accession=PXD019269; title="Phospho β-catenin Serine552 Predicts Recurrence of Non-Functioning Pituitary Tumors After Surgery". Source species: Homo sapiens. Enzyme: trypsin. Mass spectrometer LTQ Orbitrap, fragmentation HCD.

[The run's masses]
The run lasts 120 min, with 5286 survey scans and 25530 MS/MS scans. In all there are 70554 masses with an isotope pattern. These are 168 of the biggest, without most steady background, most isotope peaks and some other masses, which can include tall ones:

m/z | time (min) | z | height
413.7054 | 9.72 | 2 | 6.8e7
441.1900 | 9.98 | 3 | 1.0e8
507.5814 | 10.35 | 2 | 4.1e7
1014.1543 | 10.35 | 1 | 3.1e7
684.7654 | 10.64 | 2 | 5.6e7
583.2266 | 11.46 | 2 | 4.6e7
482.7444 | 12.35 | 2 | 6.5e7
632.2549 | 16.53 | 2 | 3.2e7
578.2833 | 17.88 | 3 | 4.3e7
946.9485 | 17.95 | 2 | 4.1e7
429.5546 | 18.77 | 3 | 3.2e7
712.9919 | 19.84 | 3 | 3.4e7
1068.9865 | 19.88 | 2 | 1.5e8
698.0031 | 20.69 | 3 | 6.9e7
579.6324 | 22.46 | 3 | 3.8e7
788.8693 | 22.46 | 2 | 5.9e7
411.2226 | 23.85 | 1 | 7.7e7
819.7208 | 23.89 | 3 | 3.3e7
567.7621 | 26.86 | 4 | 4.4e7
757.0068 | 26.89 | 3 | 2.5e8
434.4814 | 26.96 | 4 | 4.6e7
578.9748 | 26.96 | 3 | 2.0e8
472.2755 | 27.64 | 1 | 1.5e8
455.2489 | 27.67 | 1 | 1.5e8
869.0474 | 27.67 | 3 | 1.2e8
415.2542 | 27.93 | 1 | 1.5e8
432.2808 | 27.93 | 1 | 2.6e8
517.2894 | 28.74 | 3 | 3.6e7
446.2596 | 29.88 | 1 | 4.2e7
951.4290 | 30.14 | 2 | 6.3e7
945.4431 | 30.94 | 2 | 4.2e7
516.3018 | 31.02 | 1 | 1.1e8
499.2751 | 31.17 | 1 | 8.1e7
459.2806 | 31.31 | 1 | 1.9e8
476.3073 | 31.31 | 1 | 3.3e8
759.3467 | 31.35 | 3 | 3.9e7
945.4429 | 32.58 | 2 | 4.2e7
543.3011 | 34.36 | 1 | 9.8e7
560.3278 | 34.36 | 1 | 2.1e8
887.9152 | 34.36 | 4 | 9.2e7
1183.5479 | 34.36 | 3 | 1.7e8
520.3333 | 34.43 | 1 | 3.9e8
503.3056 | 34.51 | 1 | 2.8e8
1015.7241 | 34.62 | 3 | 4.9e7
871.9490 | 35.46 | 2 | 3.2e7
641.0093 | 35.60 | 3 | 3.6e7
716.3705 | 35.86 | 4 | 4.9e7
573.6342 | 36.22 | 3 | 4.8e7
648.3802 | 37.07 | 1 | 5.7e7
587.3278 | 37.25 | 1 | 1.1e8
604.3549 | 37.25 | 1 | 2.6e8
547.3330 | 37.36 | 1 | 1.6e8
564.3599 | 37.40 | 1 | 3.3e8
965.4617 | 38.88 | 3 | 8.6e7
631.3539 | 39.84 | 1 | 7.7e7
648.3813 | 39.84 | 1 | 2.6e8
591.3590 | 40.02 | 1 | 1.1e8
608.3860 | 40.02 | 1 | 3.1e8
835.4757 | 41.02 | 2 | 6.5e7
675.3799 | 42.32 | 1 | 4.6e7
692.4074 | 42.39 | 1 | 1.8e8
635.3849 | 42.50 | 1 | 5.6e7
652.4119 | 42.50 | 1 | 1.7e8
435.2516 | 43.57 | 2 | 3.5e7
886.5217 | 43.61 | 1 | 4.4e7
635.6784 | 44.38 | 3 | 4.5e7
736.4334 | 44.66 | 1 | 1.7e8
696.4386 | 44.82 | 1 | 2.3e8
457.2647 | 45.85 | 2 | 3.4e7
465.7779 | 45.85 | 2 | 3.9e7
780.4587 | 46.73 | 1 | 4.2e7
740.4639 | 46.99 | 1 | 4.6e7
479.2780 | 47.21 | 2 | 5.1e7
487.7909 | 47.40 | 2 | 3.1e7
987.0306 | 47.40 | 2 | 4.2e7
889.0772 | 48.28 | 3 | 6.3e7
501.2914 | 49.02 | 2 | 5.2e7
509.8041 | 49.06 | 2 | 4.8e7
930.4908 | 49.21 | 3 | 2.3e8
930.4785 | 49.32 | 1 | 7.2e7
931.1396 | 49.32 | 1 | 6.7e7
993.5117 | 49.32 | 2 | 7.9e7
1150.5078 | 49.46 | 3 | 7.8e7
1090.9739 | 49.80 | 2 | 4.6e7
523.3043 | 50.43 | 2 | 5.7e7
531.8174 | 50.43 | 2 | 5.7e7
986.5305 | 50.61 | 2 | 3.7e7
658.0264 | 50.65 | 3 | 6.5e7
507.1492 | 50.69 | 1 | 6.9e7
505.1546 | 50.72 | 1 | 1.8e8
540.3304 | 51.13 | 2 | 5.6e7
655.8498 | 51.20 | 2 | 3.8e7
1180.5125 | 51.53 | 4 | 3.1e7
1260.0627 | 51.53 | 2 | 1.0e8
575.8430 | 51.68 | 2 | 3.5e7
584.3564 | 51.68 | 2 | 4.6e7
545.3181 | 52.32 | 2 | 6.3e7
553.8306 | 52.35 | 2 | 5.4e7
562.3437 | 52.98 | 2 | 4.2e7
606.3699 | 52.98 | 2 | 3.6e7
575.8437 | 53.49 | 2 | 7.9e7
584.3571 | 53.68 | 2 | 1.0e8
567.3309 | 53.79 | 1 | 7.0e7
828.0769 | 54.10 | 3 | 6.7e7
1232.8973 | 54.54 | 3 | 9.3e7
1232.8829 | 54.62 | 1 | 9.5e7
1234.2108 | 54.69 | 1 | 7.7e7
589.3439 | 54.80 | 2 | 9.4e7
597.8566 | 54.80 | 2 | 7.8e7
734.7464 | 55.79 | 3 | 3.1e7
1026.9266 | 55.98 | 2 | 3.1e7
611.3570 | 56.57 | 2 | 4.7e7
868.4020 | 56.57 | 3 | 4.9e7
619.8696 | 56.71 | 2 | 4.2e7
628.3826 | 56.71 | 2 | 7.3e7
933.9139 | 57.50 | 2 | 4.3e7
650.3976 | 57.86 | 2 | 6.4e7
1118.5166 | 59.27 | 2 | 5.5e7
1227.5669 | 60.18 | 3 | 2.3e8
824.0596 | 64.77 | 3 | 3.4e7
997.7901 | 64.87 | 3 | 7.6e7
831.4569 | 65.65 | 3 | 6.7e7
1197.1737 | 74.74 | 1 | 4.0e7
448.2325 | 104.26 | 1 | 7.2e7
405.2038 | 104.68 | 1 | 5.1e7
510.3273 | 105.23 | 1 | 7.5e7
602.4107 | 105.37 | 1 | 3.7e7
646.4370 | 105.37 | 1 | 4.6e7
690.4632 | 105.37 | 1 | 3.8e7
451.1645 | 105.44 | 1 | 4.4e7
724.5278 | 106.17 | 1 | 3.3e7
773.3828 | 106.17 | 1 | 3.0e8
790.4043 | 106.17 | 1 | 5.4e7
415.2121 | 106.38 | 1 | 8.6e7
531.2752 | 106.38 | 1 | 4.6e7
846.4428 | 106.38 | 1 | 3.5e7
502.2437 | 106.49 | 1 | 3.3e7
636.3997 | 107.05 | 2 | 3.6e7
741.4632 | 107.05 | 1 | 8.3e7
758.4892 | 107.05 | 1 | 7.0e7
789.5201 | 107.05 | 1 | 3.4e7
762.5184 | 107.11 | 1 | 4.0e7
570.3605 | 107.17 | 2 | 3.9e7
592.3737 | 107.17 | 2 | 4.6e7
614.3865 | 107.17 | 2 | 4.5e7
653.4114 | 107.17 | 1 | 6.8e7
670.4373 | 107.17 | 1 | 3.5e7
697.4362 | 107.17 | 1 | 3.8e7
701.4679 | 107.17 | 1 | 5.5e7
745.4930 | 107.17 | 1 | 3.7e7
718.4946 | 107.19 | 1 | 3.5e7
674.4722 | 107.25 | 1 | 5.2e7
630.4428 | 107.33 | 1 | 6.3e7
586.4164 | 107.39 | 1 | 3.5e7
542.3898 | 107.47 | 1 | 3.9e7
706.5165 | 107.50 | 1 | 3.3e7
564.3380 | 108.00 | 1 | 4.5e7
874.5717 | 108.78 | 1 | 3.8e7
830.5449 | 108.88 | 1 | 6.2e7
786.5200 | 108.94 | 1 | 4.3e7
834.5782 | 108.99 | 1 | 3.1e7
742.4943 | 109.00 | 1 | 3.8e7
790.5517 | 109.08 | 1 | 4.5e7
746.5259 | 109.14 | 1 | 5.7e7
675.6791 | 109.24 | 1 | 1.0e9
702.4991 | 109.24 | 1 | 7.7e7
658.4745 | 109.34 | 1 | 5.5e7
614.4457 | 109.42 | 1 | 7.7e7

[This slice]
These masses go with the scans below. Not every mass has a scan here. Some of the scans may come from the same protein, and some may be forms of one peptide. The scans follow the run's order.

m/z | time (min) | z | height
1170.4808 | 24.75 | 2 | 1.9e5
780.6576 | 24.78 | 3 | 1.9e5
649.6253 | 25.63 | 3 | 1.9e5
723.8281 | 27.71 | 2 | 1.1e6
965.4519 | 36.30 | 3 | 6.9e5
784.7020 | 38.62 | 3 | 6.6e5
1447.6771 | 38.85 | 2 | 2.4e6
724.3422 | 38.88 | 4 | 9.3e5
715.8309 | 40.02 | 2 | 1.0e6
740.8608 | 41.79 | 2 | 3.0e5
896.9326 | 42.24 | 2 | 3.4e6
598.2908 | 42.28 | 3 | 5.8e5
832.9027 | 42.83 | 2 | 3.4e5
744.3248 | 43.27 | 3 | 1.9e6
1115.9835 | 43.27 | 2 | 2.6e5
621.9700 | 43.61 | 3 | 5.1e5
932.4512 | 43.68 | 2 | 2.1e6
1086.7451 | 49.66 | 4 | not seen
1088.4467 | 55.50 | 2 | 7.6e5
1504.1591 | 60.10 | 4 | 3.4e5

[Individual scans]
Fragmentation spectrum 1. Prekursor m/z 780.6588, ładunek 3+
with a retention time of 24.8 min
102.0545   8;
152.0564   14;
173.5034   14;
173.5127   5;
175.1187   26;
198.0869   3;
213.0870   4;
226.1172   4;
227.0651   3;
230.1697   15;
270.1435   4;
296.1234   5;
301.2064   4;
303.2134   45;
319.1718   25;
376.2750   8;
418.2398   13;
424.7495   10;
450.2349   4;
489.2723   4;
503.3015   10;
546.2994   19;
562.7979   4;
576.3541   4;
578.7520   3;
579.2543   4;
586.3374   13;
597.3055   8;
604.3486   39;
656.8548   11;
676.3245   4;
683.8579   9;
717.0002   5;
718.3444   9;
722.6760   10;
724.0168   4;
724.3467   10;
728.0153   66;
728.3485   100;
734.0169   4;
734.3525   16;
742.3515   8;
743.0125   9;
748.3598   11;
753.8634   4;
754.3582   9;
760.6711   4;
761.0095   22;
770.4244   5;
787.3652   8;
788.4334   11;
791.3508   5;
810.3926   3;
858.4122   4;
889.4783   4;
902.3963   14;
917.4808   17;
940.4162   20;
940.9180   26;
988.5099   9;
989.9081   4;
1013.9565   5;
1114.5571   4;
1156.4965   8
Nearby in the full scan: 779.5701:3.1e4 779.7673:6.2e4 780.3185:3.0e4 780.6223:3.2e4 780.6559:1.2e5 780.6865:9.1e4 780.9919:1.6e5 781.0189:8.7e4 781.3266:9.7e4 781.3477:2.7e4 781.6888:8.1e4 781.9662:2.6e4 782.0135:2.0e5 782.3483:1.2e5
Candidates, best first:
#1 [TMT6plex]-SVSTPSEAGS[Phospho]QDS[Phospho]GDGAVGSR, 99%
From: Cytoplasmic dynein 1 intermediate chain 2 (DYNC1I2, Q13409)
Peak assignments:
  102.05 imm(E)
  175.12 y1
  230.17 intact tag
  319.17 y3
  418.24 y4
  489.27 y5
  503.30 b3
  546.30 y6
  576.35 a4
  586.34 b4-H2O
  604.35 b4
  718.34 y8
  770.42 b6-H2O
  787.37 y9-H3PO4
  788.43 b6
  889.48 a7
  902.40 y10-H3PO4
  917.48 b7
  988.51 b8
  1114.56 b10-H3PO4

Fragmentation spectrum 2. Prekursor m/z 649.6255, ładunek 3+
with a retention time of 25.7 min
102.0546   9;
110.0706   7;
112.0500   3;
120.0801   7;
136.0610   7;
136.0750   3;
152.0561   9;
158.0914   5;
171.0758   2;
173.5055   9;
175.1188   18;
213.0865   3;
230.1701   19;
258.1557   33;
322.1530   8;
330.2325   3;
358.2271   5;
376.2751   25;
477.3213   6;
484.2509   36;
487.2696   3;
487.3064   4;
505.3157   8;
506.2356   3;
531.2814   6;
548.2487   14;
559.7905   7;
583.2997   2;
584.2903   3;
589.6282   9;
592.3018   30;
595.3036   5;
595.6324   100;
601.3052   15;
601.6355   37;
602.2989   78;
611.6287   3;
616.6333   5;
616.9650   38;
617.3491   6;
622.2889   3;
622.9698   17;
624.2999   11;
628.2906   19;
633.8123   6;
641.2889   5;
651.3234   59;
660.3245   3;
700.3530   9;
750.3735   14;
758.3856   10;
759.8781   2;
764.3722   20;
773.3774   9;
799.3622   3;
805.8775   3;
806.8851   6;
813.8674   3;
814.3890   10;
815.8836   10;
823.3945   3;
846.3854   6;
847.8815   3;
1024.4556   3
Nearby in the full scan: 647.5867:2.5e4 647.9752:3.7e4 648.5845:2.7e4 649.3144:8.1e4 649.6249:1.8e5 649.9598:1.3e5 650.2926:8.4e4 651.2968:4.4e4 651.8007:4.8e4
Candidates, best first:
#1 [TMT6plex]-QEDVGFRGNS[Phospho]PEM[Oxidation]R, 99%
From: Junctional cadherin 5-associated protein (JCAD, Q9P266)
Peak assignments:
  102.05 imm(E)
  120.08 imm(F)
  158.09 y1-NH3
  175.12 y1
  230.17 intact tag
  258.16 y2-CH4SO
  322.15 y2
  330.23 a1
  358.23 b1
  484.25 y4-CH4SO
  487.27 b2
  531.28 b7²⁺
  548.25 y4
  559.79 b8²⁺
  584.29 b3-H2O
  602.30 b3
  616.97 p-H3PO4³⁺
  624.30 y11-H3PO4²⁺
  628.29 p-CH4SO³⁺
  651.32 b10-H3PO4²⁺
  758.39 b5
  764.37 b12-H3PO4²⁺

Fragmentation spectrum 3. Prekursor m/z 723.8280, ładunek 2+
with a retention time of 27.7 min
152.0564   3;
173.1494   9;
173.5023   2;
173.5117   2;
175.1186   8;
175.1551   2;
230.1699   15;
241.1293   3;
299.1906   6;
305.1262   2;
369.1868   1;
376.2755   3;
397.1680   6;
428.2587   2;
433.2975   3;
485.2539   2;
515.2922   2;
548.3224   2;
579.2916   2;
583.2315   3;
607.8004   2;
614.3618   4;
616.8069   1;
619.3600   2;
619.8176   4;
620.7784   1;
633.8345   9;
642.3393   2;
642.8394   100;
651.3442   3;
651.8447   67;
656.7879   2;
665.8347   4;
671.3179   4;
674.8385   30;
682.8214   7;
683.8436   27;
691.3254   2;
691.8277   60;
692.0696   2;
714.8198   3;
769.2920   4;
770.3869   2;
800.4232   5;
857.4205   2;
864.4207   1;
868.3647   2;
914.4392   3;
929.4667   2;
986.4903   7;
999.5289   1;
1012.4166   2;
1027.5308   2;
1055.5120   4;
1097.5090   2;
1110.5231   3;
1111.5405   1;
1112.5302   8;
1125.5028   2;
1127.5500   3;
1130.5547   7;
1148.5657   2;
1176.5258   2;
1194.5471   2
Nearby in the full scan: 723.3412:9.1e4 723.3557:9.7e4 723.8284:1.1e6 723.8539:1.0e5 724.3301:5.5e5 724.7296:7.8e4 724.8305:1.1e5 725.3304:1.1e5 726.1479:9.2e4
Candidates, best first:
#1 [TMT6plex]-S[Phospho]GEGEVSGLM[Oxidation]R, 99%
From: Transcription intermediary factor 1-beta (TRIM28, Q13263)
Peak assignments:
  175.12 y1
  230.17 intact tag
  305.13 y2-NH3
  397.17 b1
  428.26 y4-CH4SO
  485.25 b3-H3PO4
  515.29 y5-CH4SO
  579.29 y5
  583.23 b3
  614.36 y6-CH4SO
  671.32 b5-H3PO4
  674.84 p-H3PO4²⁺
  691.83 p-CH4SO²⁺
  714.82 p-H2O²⁺
  769.29 b5
  770.39 b6-H3PO4
  800.42 y8-CH4SO
  857.42 b7-H3PO4
  864.42 y8
  868.36 b6
  914.44 b8-H3PO4
  929.47 y9-CH4SO
  986.49 y10-CH4SO
  1012.42 b8
  1027.53 b9-H3PO4
  1097.51 a9
  1125.50 b9

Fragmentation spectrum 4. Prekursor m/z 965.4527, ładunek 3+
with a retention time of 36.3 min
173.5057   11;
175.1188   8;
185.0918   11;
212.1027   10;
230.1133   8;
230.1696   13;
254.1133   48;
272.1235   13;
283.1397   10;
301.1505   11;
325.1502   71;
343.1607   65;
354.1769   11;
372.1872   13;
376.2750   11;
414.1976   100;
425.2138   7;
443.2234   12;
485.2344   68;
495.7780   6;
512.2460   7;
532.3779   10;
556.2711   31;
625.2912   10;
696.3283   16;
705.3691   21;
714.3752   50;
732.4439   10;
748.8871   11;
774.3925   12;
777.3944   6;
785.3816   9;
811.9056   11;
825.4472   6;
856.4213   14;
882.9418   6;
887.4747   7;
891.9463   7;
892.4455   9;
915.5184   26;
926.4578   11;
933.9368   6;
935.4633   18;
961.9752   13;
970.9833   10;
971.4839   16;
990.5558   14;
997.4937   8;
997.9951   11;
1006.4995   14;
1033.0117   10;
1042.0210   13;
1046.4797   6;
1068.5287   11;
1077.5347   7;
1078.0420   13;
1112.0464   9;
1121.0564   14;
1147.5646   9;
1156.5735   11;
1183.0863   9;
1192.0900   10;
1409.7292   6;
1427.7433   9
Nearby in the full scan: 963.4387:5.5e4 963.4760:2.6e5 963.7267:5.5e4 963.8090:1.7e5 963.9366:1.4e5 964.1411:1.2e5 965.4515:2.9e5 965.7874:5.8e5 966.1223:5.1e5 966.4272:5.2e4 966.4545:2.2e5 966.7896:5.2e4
Candidates, best first:
#1 [Acetyl]-AASAAAASAAAASAASGS[Phospho]PGPGEGSAGGEK[TMT6plex]R, 98%
From: Transcription intermediary factor 1-beta (TRIM28, Q13263)
Peak assignments:
  175.12 y1
  185.09 b2
  212.10 internal GPG
  230.11 internal ASA
  230.17 intact tag
  254.11 b3-H2O
  272.12 b3
  301.15 internal ASAA
  325.15 b4-H2O
  343.16 b4
  414.20 b5
  485.23 b6
  495.78 y8²⁺
  532.38 y2
  556.27 b7
  625.29 b8-H2O
  696.33 b9-H2O
  705.37 y13-H2O²⁺
  714.38 y13²⁺
  748.89 y14-H3PO4²⁺
  777.39 y15-H3PO4²⁺
  785.38 b10
  856.42 b11
  891.95 y18-H3PO4²⁺
  892.45 y18-H3PO4²⁺+i
  915.52 y7-H2O
  935.46 y19-H3PO4²⁺
  970.98 y20-H3PO4²⁺
  971.48 y20-H3PO4²⁺+i
  990.56 y8
  1006.50 y21-H3PO4²⁺
  1042.02 y22-H3PO4²⁺
  1046.48 y21-H2O²⁺
  1077.53 y23-H3PO4²⁺
  1078.04 y23-H3PO4²⁺+i
  1121.06 y24-H3PO4²⁺
  1192.09 y26-H3PO4²⁺
  1409.73 y13-H2O
  1427.74 y13

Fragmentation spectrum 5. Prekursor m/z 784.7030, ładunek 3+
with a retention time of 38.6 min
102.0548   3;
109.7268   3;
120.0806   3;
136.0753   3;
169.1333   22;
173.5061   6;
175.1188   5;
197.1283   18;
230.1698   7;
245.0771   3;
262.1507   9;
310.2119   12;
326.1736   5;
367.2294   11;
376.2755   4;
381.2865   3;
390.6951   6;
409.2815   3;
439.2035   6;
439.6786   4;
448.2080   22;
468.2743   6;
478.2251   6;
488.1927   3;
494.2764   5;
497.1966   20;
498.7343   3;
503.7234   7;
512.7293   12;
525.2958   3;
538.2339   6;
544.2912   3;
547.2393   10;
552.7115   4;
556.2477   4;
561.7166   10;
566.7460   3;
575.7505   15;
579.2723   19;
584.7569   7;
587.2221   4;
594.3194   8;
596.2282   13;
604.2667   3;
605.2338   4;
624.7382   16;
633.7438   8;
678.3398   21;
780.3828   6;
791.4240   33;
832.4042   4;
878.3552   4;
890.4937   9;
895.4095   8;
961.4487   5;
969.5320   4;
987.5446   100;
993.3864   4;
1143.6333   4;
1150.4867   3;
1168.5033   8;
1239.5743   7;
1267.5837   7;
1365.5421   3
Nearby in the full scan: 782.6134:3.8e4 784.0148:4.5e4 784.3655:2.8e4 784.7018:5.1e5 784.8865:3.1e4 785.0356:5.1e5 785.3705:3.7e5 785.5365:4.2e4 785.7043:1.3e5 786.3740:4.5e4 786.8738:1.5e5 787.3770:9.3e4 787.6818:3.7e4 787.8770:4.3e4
Candidates, best first:
#1 [TMT6plex]-HTGS[Phospho]GEDESGVPVLVTSESR, 99%
From: Ankyrin-2 (ANK2, Q01484)
Peak assignments:
  102.05 imm(E)
  169.13 internal VP-CO
  175.12 y1
  197.13 internal VP
  230.17 intact tag
  245.08 internal ED
  262.15 y2
  310.21 internal PVL
  326.17 b5-H3PO4²⁺
  367.23 b1
  390.70 b6-H3PO4²⁺
  409.28 internal VPVL
  439.68 b6²⁺
  448.21 b7-H3PO4²⁺
  468.27 b2
  478.23 y4
  488.19 b7-H2O²⁺
  494.28 y9²⁺
  497.20 b7²⁺
  512.73 b8-H3PO4²⁺
  525.30 b3
  552.71 b8-H2O²⁺
  556.25 b9-H3PO4²⁺
  561.72 b8²⁺
  579.27 y5
  584.76 b10-H3PO4²⁺
  594.32 b4-H3PO4
  596.23 b9-H2O²⁺
  605.23 b9²⁺
  624.74 b10-H2O²⁺
  633.74 b10²⁺
  678.34 y6
  780.38 b6-H3PO4
  791.42 y7
  878.36 b6
  890.49 y8
  895.41 b7-H3PO4
  969.53 y9-H2O
  987.54 y9
  993.39 b7
  1143.63 y11
  1168.50 b10-H3PO4
  1267.58 b11-H3PO4
  1365.54 b11

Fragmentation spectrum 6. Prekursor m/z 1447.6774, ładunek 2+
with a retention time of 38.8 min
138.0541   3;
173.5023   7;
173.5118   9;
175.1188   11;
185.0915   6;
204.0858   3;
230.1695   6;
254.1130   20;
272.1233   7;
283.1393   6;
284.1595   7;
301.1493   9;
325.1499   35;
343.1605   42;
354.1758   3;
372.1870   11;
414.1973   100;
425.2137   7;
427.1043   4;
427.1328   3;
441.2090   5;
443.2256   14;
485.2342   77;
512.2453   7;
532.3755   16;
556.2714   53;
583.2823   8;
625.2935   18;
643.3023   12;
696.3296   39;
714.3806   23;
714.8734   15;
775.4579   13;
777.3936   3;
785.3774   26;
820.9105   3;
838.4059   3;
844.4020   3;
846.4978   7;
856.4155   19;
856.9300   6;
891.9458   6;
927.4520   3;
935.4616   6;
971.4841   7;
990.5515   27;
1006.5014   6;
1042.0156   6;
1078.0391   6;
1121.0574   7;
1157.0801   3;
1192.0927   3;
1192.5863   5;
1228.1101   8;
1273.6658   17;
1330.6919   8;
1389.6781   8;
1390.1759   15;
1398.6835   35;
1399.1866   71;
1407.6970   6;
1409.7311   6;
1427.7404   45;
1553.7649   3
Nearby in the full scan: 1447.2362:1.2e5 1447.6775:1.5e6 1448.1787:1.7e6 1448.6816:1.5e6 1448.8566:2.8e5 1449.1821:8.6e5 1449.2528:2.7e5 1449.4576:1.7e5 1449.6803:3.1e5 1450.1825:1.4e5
Same neutral mass as scan 4, at another charge, but 2 min later. Shared peaks include that scan's b6, b7, b10, b11, y1, y2, y8 and y13.
Candidates, best first:
#1 [Acetyl]-AASAAAASAAAASAASGS[Phospho]PGPGEGSAGGEK[TMT6plex]R, 95%
From: Transcription intermediary factor 1-beta (TRIM28, Q13263)
Peak assignments:
  175.12 y1
  185.09 b2
  230.17 intact tag
  254.11 b3-H2O
  272.12 b3
  301.15 internal ASAA
  325.15 b4-H2O
  343.16 b4
  414.20 b5
  485.23 b6
  532.38 y2
  556.27 b7
  625.29 b8-H2O
  643.30 b8
  696.33 b9-H2O
  775.46 y5
  777.39 y15-H3PO4²⁺
  785.38 b10
  820.91 y16-H3PO4²⁺
  838.41 b11-H2O
  846.50 y6
  856.42 b11
  891.95 y18-H3PO4²⁺
  927.45 b12
  935.46 y19-H3PO4²⁺
  990.55 y8
  1006.50 y21-H3PO4²⁺
  1042.02 y22-H3PO4²⁺
  1121.06 y24-H3PO4²⁺
  1192.09 y26-H3PO4²⁺
  1192.59 y26-H3PO4²⁺+i
  1273.67 y11
  1330.69 y12
  1398.68 p-H3PO4²⁺
  1399.19 p-H3PO4²⁺+i
  1409.73 y13-H2O
  1427.74 y13

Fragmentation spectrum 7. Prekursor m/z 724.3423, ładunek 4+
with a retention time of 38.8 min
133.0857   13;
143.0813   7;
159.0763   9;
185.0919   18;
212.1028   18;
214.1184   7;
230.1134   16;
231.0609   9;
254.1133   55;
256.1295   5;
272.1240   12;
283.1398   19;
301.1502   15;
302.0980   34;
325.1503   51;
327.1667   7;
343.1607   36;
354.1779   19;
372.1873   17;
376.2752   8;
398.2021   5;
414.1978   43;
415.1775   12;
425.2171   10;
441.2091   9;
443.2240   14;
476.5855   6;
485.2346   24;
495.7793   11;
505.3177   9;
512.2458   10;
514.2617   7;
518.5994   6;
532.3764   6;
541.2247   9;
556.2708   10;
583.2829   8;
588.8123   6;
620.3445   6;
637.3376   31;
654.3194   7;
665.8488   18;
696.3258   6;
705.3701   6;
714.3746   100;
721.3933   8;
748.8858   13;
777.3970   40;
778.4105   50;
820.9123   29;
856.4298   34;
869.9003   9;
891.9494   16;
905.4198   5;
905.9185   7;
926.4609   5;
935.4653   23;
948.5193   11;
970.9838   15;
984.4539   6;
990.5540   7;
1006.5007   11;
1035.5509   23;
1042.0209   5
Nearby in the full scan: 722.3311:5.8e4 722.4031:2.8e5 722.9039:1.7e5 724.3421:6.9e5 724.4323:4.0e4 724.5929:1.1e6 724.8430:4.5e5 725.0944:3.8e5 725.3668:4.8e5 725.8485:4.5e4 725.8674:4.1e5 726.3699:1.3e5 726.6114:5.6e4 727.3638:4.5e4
The same neutral mass as scan 6, at another charge and at about the same time. Shared peaks include scan 6's b2, b3, b4, b5, b6, b7, y2 and y8.
Candidates, best first:
#1 [Acetyl]-AASAAAASAAAASAASGS[Phospho]PGPGEGSAGGEK[TMT6plex]R, 99%
From: Transcription intermediary factor 1-beta (TRIM28, Q13263)
Peak assignments:
  143.08 internal AA
  159.08 internal AS
  185.09 b2
  212.10 internal GPG
  214.12 internal AAA
  230.11 internal ASA
  254.11 b3-H2O
  272.12 b3
  301.15 internal ASAA
  325.15 b4-H2O
  343.16 b4
  414.20 b5
  476.59 y13³⁺
  485.23 b6
  495.78 y8²⁺
  532.38 y2
  556.27 b7
  588.81 y10²⁺
  637.34 y11²⁺
  665.85 y12²⁺
  696.33 b9-H2O
  705.37 y13-H2O²⁺
  714.37 y13²⁺
  748.89 y14-H3PO4²⁺
  777.40 y15-H3PO4²⁺
  820.91 y16-H3PO4²⁺
  869.90 y16²⁺
  891.95 y18-H3PO4²⁺
  905.42 y17²⁺
  905.92 y17²⁺+i
  935.47 y19-H3PO4²⁺
  970.98 y20-H3PO4²⁺
  984.45 y19²⁺
  990.55 y8
  1006.50 y21-H3PO4²⁺
  1042.02 y22-H3PO4²⁺

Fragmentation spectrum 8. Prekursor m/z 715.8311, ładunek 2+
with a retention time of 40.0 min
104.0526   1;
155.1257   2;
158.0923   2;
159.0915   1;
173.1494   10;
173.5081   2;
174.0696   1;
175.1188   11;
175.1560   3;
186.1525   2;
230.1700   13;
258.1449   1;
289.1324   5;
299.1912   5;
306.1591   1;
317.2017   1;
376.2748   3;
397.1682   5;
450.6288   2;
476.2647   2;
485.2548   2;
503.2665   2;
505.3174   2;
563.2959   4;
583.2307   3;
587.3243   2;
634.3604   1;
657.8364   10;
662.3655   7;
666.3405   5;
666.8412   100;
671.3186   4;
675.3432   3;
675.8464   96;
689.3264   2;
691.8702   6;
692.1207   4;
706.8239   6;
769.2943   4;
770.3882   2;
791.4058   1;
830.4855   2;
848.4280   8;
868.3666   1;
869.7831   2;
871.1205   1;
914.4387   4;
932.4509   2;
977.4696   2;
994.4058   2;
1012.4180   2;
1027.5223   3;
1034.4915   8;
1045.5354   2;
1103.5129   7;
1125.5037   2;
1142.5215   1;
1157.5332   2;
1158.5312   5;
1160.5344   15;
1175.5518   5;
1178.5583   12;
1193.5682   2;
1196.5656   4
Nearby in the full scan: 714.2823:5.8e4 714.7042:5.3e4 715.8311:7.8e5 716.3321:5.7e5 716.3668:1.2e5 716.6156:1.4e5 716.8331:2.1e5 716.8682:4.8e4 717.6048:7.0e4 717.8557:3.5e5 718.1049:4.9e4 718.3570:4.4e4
Against scan 3, the neutral mass is about 15.99 Da lighter. Shared peaks include that scan's b1, b3, b5, b6, b8, b9 and y1. Moved by the same mass: scan 3's y5 to 563.30, y8 to 848.43.
Candidates, best first:
#1 [TMT6plex]-S[Phospho]GEGEVSGLMR, 99%
From: Transcription intermediary factor 1-beta (TRIM28, Q13263)
Peak assignments:
  104.05 imm(M)
  158.09 y1-NH3
  175.12 y1
  230.17 intact tag
  258.14 internal SGL
  289.13 y2-NH3
  306.16 y2
  397.17 b1
  476.26 y4
  485.25 b3-H3PO4
  563.30 y5
  583.23 b3
  662.37 y6
  666.84 p-H3PO4²⁺
  671.32 b5-H3PO4
  706.82 p-H2O²⁺
  769.29 b5
  770.39 b6-H3PO4
  791.41 y7
  848.43 y8
  868.37 b6
  914.44 b8-H3PO4
  977.47 y9
  994.41 b8-H2O
  1012.42 b8
  1027.52 b9-H3PO4
  1034.49 y10
  1125.50 b9

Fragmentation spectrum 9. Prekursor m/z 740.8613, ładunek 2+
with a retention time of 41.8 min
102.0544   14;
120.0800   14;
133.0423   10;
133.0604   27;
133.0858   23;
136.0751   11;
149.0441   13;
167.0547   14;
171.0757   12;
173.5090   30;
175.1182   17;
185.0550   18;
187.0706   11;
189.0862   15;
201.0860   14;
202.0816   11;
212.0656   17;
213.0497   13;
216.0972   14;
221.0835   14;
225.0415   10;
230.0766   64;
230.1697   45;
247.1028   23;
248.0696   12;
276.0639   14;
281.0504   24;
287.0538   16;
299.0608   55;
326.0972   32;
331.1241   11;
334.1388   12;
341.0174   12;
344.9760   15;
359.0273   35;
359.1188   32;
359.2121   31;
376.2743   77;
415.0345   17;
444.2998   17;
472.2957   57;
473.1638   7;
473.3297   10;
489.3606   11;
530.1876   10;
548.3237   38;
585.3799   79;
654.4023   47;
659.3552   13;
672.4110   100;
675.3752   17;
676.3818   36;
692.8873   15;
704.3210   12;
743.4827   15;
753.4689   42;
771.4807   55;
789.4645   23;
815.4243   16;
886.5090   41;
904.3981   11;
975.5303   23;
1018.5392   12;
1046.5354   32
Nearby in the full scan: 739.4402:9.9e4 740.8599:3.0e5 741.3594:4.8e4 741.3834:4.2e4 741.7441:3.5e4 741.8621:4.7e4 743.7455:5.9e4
Candidates, best first:
#1 [TMT6plex]-EILSVDC[Carbamidomethyl]STNN, 99%
From: Clusterin (CLU, P10909)
Peak assignments:
  102.05 imm(E)
  133.04 imm(C(cam))
  133.06 y1
  230.08 y2-NH3
  230.17 intact tag
  247.10 y2
  331.12 y3-NH3
  359.21 b1
  444.30 a2
  472.30 b2
  585.38 b3
  654.40 b4-H2O
  672.41 b4
  743.48 a5
  753.47 b5-H2O
  771.48 b5
  886.51 b6
  1018.54 a7
  1046.54 b7

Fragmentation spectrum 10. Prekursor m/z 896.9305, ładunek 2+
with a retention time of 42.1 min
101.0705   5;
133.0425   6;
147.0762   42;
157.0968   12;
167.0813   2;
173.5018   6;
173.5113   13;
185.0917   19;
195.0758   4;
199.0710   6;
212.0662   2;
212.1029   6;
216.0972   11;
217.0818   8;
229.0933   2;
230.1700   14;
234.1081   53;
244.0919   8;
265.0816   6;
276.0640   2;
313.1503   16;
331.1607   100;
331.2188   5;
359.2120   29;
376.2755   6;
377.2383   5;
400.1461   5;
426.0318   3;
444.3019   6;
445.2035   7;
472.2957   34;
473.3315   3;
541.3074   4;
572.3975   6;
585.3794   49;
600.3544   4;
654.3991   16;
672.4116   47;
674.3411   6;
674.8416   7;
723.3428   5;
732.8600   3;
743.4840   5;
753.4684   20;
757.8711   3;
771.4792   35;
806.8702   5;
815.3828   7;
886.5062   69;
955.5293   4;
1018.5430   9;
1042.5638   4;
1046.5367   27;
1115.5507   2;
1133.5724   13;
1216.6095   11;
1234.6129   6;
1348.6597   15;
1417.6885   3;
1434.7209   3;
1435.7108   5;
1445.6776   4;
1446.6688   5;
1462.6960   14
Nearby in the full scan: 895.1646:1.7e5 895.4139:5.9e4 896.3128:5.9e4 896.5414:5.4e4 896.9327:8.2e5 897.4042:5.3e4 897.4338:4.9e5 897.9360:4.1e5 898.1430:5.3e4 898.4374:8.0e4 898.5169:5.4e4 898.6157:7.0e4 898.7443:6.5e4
Compared with scan 9, the neutral mass is about 312.14 Da heavier. The peaks in common include scan 9's b1, b2, b3, b4, b5, b6 and b7. Moved by the same mass: that scan's y1 to 445.20 (y4 here).
Candidates, best first:
#1 [TMT6plex]-EILSVDC[Carbamidomethyl]STNNPSQ, 99%
From: Clusterin (CLU, P10909)
Peak assignments:
  101.07 imm(Q)
  133.04 imm(C(cam))
  147.08 y1
  157.10 internal PS-CO
  167.08 internal PS-H2O
  185.09 internal PS
  212.10 internal NP
  216.10 y2-H2O
  217.08 y2-NH3
  229.09 internal NN
  230.17 intact tag
  234.11 y2
  276.06 internal DC[Carbamidomethyl]
  313.15 y3-H2O
  331.16 y3
  331.22 a1
  359.21 b1
  444.30 a2
  445.20 y4
  472.30 b2
  585.38 b3
  654.40 b4-H2O
  672.41 b4
  743.48 a5
  753.47 b5-H2O
  771.48 b5
  886.51 b6
  1018.54 a7
  1046.54 b7
  1115.55 b8-H2O
  1133.57 b8
  1216.61 b9-H2O
  1234.61 b9
  1348.66 b10
  1445.68 b11-NH3
  1446.67 b11-NH3+i
  1462.70 b11

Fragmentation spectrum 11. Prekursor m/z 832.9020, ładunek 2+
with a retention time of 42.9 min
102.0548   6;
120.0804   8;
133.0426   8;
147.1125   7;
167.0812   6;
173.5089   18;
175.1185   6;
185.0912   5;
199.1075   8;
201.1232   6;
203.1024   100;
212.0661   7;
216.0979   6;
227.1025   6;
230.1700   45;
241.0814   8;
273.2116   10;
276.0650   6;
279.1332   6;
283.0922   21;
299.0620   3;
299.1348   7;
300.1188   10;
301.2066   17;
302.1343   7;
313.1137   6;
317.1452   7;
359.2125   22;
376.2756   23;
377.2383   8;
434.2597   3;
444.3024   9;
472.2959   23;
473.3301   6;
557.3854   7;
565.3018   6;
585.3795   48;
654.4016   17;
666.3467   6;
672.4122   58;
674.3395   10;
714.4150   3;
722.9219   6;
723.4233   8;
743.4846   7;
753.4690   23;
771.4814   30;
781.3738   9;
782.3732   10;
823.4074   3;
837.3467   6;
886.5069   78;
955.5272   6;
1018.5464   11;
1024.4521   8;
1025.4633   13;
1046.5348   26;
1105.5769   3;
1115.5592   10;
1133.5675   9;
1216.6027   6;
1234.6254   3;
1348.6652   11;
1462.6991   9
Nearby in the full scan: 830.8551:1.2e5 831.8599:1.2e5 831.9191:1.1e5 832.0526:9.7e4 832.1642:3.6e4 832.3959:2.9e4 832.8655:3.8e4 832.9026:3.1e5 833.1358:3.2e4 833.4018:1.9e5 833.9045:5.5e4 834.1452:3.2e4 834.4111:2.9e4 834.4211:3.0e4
Against scan 10, this peptide measures about 128.06 Da lighter. Shared peaks include that scan's b4, b5, b6, b7, b8, b9, b10 and b11. Shifted by that mass: that scan's y3 to 203.10 (y2 here), y4 to 317.15 (y3 here).
Candidates, best first:
#1 [TMT6plex]-EILSVDC[Carbamidomethyl]STNNPS, 99%
From: Clusterin (CLU, P10909)
Peak assignments:
  102.05 imm(E)
  133.04 imm(C(cam))
  185.09 y2-H2O
  201.12 internal LS
  203.10 y2
  216.10 internal TN
  230.17 intact tag
  276.07 internal DC[Carbamidomethyl]
  299.13 y3-H2O
  300.12 y3-NH3
  302.13 internal SVD
  317.15 y3
  359.21 b1
  444.30 a2
  472.30 b2
  557.39 a3
  585.38 b3
  654.40 b4-H2O
  672.41 b4
  743.48 a5
  753.47 b5-H2O
  771.48 b5
  886.51 b6
  1018.55 a7
  1046.53 b7
  1105.58 a8
  1115.56 b8-H2O
  1133.57 b8
  1216.60 b9-H2O
  1234.63 b9
  1348.67 b10
  1462.70 b11

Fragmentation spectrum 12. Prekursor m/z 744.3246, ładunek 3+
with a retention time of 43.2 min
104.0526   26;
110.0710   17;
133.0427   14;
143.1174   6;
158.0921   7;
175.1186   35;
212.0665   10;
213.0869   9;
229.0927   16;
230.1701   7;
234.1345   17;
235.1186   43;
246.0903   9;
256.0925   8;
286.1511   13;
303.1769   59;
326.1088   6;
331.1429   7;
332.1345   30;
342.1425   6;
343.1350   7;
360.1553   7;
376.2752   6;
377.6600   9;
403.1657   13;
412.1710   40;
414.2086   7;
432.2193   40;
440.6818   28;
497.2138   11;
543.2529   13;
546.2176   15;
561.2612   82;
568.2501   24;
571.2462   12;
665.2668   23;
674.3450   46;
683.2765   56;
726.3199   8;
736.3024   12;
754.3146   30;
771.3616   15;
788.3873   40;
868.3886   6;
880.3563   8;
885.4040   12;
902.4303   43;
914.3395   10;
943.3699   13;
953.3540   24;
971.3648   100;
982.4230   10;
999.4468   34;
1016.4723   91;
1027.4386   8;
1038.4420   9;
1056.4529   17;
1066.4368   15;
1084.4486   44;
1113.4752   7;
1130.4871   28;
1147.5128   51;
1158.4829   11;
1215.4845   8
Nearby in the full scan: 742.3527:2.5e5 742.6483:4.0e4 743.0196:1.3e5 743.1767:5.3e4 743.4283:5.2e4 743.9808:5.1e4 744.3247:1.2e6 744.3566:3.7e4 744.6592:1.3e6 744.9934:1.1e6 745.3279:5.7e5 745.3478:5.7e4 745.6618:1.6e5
Candidates, best first:
#1 HPDFADAC[Carbamidomethyl]GLMNNNIEEQR, 99%
From: Dynamin-1-like protein (DNM1L, O00429)
Peak assignments:
  104.05 imm(M)
  110.07 imm(H)
  133.04 imm(C(cam))
  158.09 y1-NH3
  175.12 y1
  213.09 internal PD
  229.09 internal NN
  235.12 b2
  246.09 internal MN
  286.15 y2-NH3
  303.18 y2
  331.14 internal C[Carbamidomethyl]GL
  332.13 b3-H2O
  342.14 b6²⁺
  343.14 internal NNN
  360.16 internal PDF
  377.66 b7²⁺
  414.21 y3-H2O
  432.22 y3
  497.21 b4
  543.25 y4-H2O
  546.22 internal PDFAD
  561.26 y4
  568.25 b5
  665.27 b12²⁺
  674.35 y5
  683.28 b6
  726.32 a7
  736.30 b7-H2O
  754.31 b7
  771.36 y6-NH3
  788.39 y6
  885.40 y7-NH3
  902.43 y7
  914.34 b8
  943.37 a9
  953.35 b9-H2O
  971.36 b9
  999.45 y8-NH3
  1016.47 y8
  1038.44 y18-H2O²⁺
  1056.45 a10
  1066.44 b10-H2O
  1084.45 b10
  1130.49 y9-NH3
  1147.51 y9
  1215.48 b11

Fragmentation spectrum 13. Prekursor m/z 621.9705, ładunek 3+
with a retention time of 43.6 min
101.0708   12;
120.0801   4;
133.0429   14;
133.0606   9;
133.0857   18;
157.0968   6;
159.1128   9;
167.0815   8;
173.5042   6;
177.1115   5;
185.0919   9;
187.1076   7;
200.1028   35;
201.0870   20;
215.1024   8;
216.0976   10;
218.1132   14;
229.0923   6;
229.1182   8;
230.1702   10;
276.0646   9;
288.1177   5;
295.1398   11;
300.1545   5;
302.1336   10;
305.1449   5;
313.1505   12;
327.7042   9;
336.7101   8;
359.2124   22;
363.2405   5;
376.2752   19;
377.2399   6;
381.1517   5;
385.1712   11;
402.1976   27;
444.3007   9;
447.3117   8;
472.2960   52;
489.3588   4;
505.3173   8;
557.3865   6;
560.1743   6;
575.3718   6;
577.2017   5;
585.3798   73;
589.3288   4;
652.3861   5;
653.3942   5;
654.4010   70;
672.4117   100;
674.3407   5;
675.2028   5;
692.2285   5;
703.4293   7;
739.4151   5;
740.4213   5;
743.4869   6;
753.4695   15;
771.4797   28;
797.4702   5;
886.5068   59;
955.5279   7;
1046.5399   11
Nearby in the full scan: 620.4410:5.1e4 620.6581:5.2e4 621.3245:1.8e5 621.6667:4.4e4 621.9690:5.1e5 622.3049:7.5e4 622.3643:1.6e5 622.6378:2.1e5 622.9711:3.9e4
Relative to scan 10, this peptide measures about 71.04 Da heavier. The peaks in common include scan 10's b1, b2, b3, b4, b5, b6 and b7. Shifted by that mass: scan 10's y1 to 218.11 (y2 here), y2 to 305.14 (y3 here), y3 to 402.20 (y4 here).
Candidates, best first:
#1 [TMT6plex]-EILSVDC[Carbamidomethyl]STNNPSQA, 99%
From: Clusterin (CLU, P10909)
Peak assignments:
  101.07 imm(Q)
  133.04 imm(C(cam))
  157.10 internal PS-CO
  159.11 internal SV-CO
  167.08 internal PS-H2O
  185.09 internal PS
  187.11 internal SV
  200.10 y2-H2O
  201.09 y2-NH3
  215.10 internal VD
  216.10 internal TN
  218.11 y2
  229.09 internal NN
  230.17 intact tag
  276.06 internal DC[Carbamidomethyl]
  288.12 y3-NH3
  295.14 internal PSQ-H2O
  302.13 internal SVD
  305.14 y3
  313.15 internal PSQ
  359.21 b1
  385.17 y4-NH3
  402.20 y4
  444.30 a2
  472.30 b2
  557.39 a3
  585.38 b3
  654.40 b4-H2O
  672.41 b4
  743.49 a5
  753.47 b5-H2O
  771.48 b5
  886.51 b6
  1046.54 b7

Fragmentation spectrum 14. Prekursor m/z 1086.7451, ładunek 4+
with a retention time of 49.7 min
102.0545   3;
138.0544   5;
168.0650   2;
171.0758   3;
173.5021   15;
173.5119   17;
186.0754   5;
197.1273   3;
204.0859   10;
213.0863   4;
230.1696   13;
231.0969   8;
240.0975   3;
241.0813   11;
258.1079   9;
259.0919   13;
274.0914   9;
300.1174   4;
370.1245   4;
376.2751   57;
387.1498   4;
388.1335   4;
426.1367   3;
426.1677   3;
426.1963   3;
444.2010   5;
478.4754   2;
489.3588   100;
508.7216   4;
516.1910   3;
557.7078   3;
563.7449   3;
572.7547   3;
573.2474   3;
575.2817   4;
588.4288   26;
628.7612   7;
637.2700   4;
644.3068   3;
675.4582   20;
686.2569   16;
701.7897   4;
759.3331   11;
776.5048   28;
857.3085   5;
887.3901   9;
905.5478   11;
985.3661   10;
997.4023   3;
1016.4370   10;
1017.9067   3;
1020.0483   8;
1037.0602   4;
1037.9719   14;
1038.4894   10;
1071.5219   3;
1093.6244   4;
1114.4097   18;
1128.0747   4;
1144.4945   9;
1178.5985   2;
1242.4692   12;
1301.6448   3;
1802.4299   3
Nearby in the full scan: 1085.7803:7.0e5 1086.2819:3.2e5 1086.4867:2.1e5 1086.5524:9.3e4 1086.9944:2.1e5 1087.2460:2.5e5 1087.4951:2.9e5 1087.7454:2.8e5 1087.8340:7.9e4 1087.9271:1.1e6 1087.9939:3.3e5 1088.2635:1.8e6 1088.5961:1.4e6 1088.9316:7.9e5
Candidates, best first:
#1 [TMT6plex]-ESES[Phospho]DQEQEEEIDMTSEK[TMT6plex]NDETESTETSVLK[TMT6plex], 90%
#2 [TMT6plex]-ES[Phospho]ESDQEQEEEIDMTSEK[TMT6plex]NDETESTETSVLK[TMT6plex], 5%
Too few site-determining ions to place the modification firmly.
From: Ankyrin-2 (ANK2, Q01484)
Peak assignments for the first candidate:
  102.05 imm(E)
  213.09 internal ET-H2O
  230.17 intact tag
  231.10 internal ET
  240.10 internal QE-H2O
  241.08 internal EE-H2O
  258.11 internal QE
  259.09 internal EE
  370.12 internal EEE-H2O
  376.28 y1
  387.15 internal EQE
  388.13 internal EEE
  489.36 y2
  516.19 internal EQEE
  575.28 b3
  588.43 y3
  644.31 b4-H3PO4
  675.46 y4
  759.33 b5-H3PO4
  776.50 y5
  857.31 b5
  887.39 b6-H3PO4
  905.55 y6
  985.37 b6
  1016.44 b7-H3PO4
  1020.05 y14²⁺
  1093.62 y8
  1114.41 b7
  1128.07 y16²⁺
  1144.49 b8-H3PO4
  1178.60 y17²⁺
  1242.47 b8
  1301.64 y19²⁺

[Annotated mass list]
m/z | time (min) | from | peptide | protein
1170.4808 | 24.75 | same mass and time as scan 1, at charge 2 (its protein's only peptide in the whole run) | [TMT6plex]-SVSTPSEAGS[Phospho]QDS[Phospho]GDGAVGSR | DYNC1I2 (rests on one peptide)
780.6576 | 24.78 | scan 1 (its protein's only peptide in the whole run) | [TMT6plex]-SVSTPSEAGS[Phospho]QDS[Phospho]GDGAVGSR | DYNC1I2 (rests on one peptide)
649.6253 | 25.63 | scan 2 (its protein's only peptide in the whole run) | [TMT6plex]-QEDVGFRGNS[Phospho]PEM[Oxidation]R | JCAD (rests on one peptide)
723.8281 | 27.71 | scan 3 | [TMT6plex]-S[Phospho]GEGEVSGLM[Oxidation]R | TRIM28
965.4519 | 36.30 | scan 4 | [Acetyl]-AASAAAASAAAASAASGS[Phospho]PGPGEGSAGGEK[TMT6plex]R | TRIM28
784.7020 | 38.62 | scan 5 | [TMT6plex]-HTGS[Phospho]GEDESGVPVLVTSESR | ANK2
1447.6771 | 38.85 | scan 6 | [Acetyl]-AASAAAASAAAASAASGS[Phospho]PGPGEGSAGGEK[TMT6plex]R | TRIM28
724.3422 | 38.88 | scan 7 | [Acetyl]-AASAAAASAAAASAASGS[Phospho]PGPGEGSAGGEK[TMT6plex]R | TRIM28
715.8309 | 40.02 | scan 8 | [TMT6plex]-S[Phospho]GEGEVSGLMR | TRIM28
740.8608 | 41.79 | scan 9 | [TMT6plex]-EILSVDC[Carbamidomethyl]STNN | CLU
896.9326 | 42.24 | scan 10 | [TMT6plex]-EILSVDC[Carbamidomethyl]STNNPSQ | CLU
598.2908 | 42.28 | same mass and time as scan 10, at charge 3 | [TMT6plex]-EILSVDC[Carbamidomethyl]STNNPSQ | CLU
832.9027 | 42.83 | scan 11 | [TMT6plex]-EILSVDC[Carbamidomethyl]STNNPS | CLU
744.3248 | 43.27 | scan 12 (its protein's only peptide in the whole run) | HPDFADAC[Carbamidomethyl]GLMNNNIEEQR | DNM1L (rests on one peptide)
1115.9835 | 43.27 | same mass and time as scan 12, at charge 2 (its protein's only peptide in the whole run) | HPDFADAC[Carbamidomethyl]GLMNNNIEEQR | DNM1L (rests on one peptide)
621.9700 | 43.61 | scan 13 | [TMT6plex]-EILSVDC[Carbamidomethyl]STNNPSQA | CLU
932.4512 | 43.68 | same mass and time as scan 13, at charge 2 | [TMT6plex]-EILSVDC[Carbamidomethyl]STNNPSQA | CLU
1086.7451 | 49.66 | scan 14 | [TMT6plex]-ESES[Phospho]DQEQEEEIDMTSEK[TMT6plex]NDETESTETSVLK[TMT6plex] (site uncertain) | ANK2
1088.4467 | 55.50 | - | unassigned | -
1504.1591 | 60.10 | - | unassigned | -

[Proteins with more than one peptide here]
- Scans 3, 4, 6, 7 and 8: 2 peptides of Transcription intermediary factor 1-beta (TRIM28, Q13263). These scans cover residues 2-32 and 473-483 of its 835 residues.
- Scans 5 and 14: 2 peptides of Ankyrin-2 (ANK2, Q01484). These scans cover residues 1458-1488 and 2639-2658 of its 3957 residues.
- Scans 9, 10, 11 and 13: 4 peptides of Clusterin (CLU, P10909). These scans cover residues 307-321 of its 449 residues.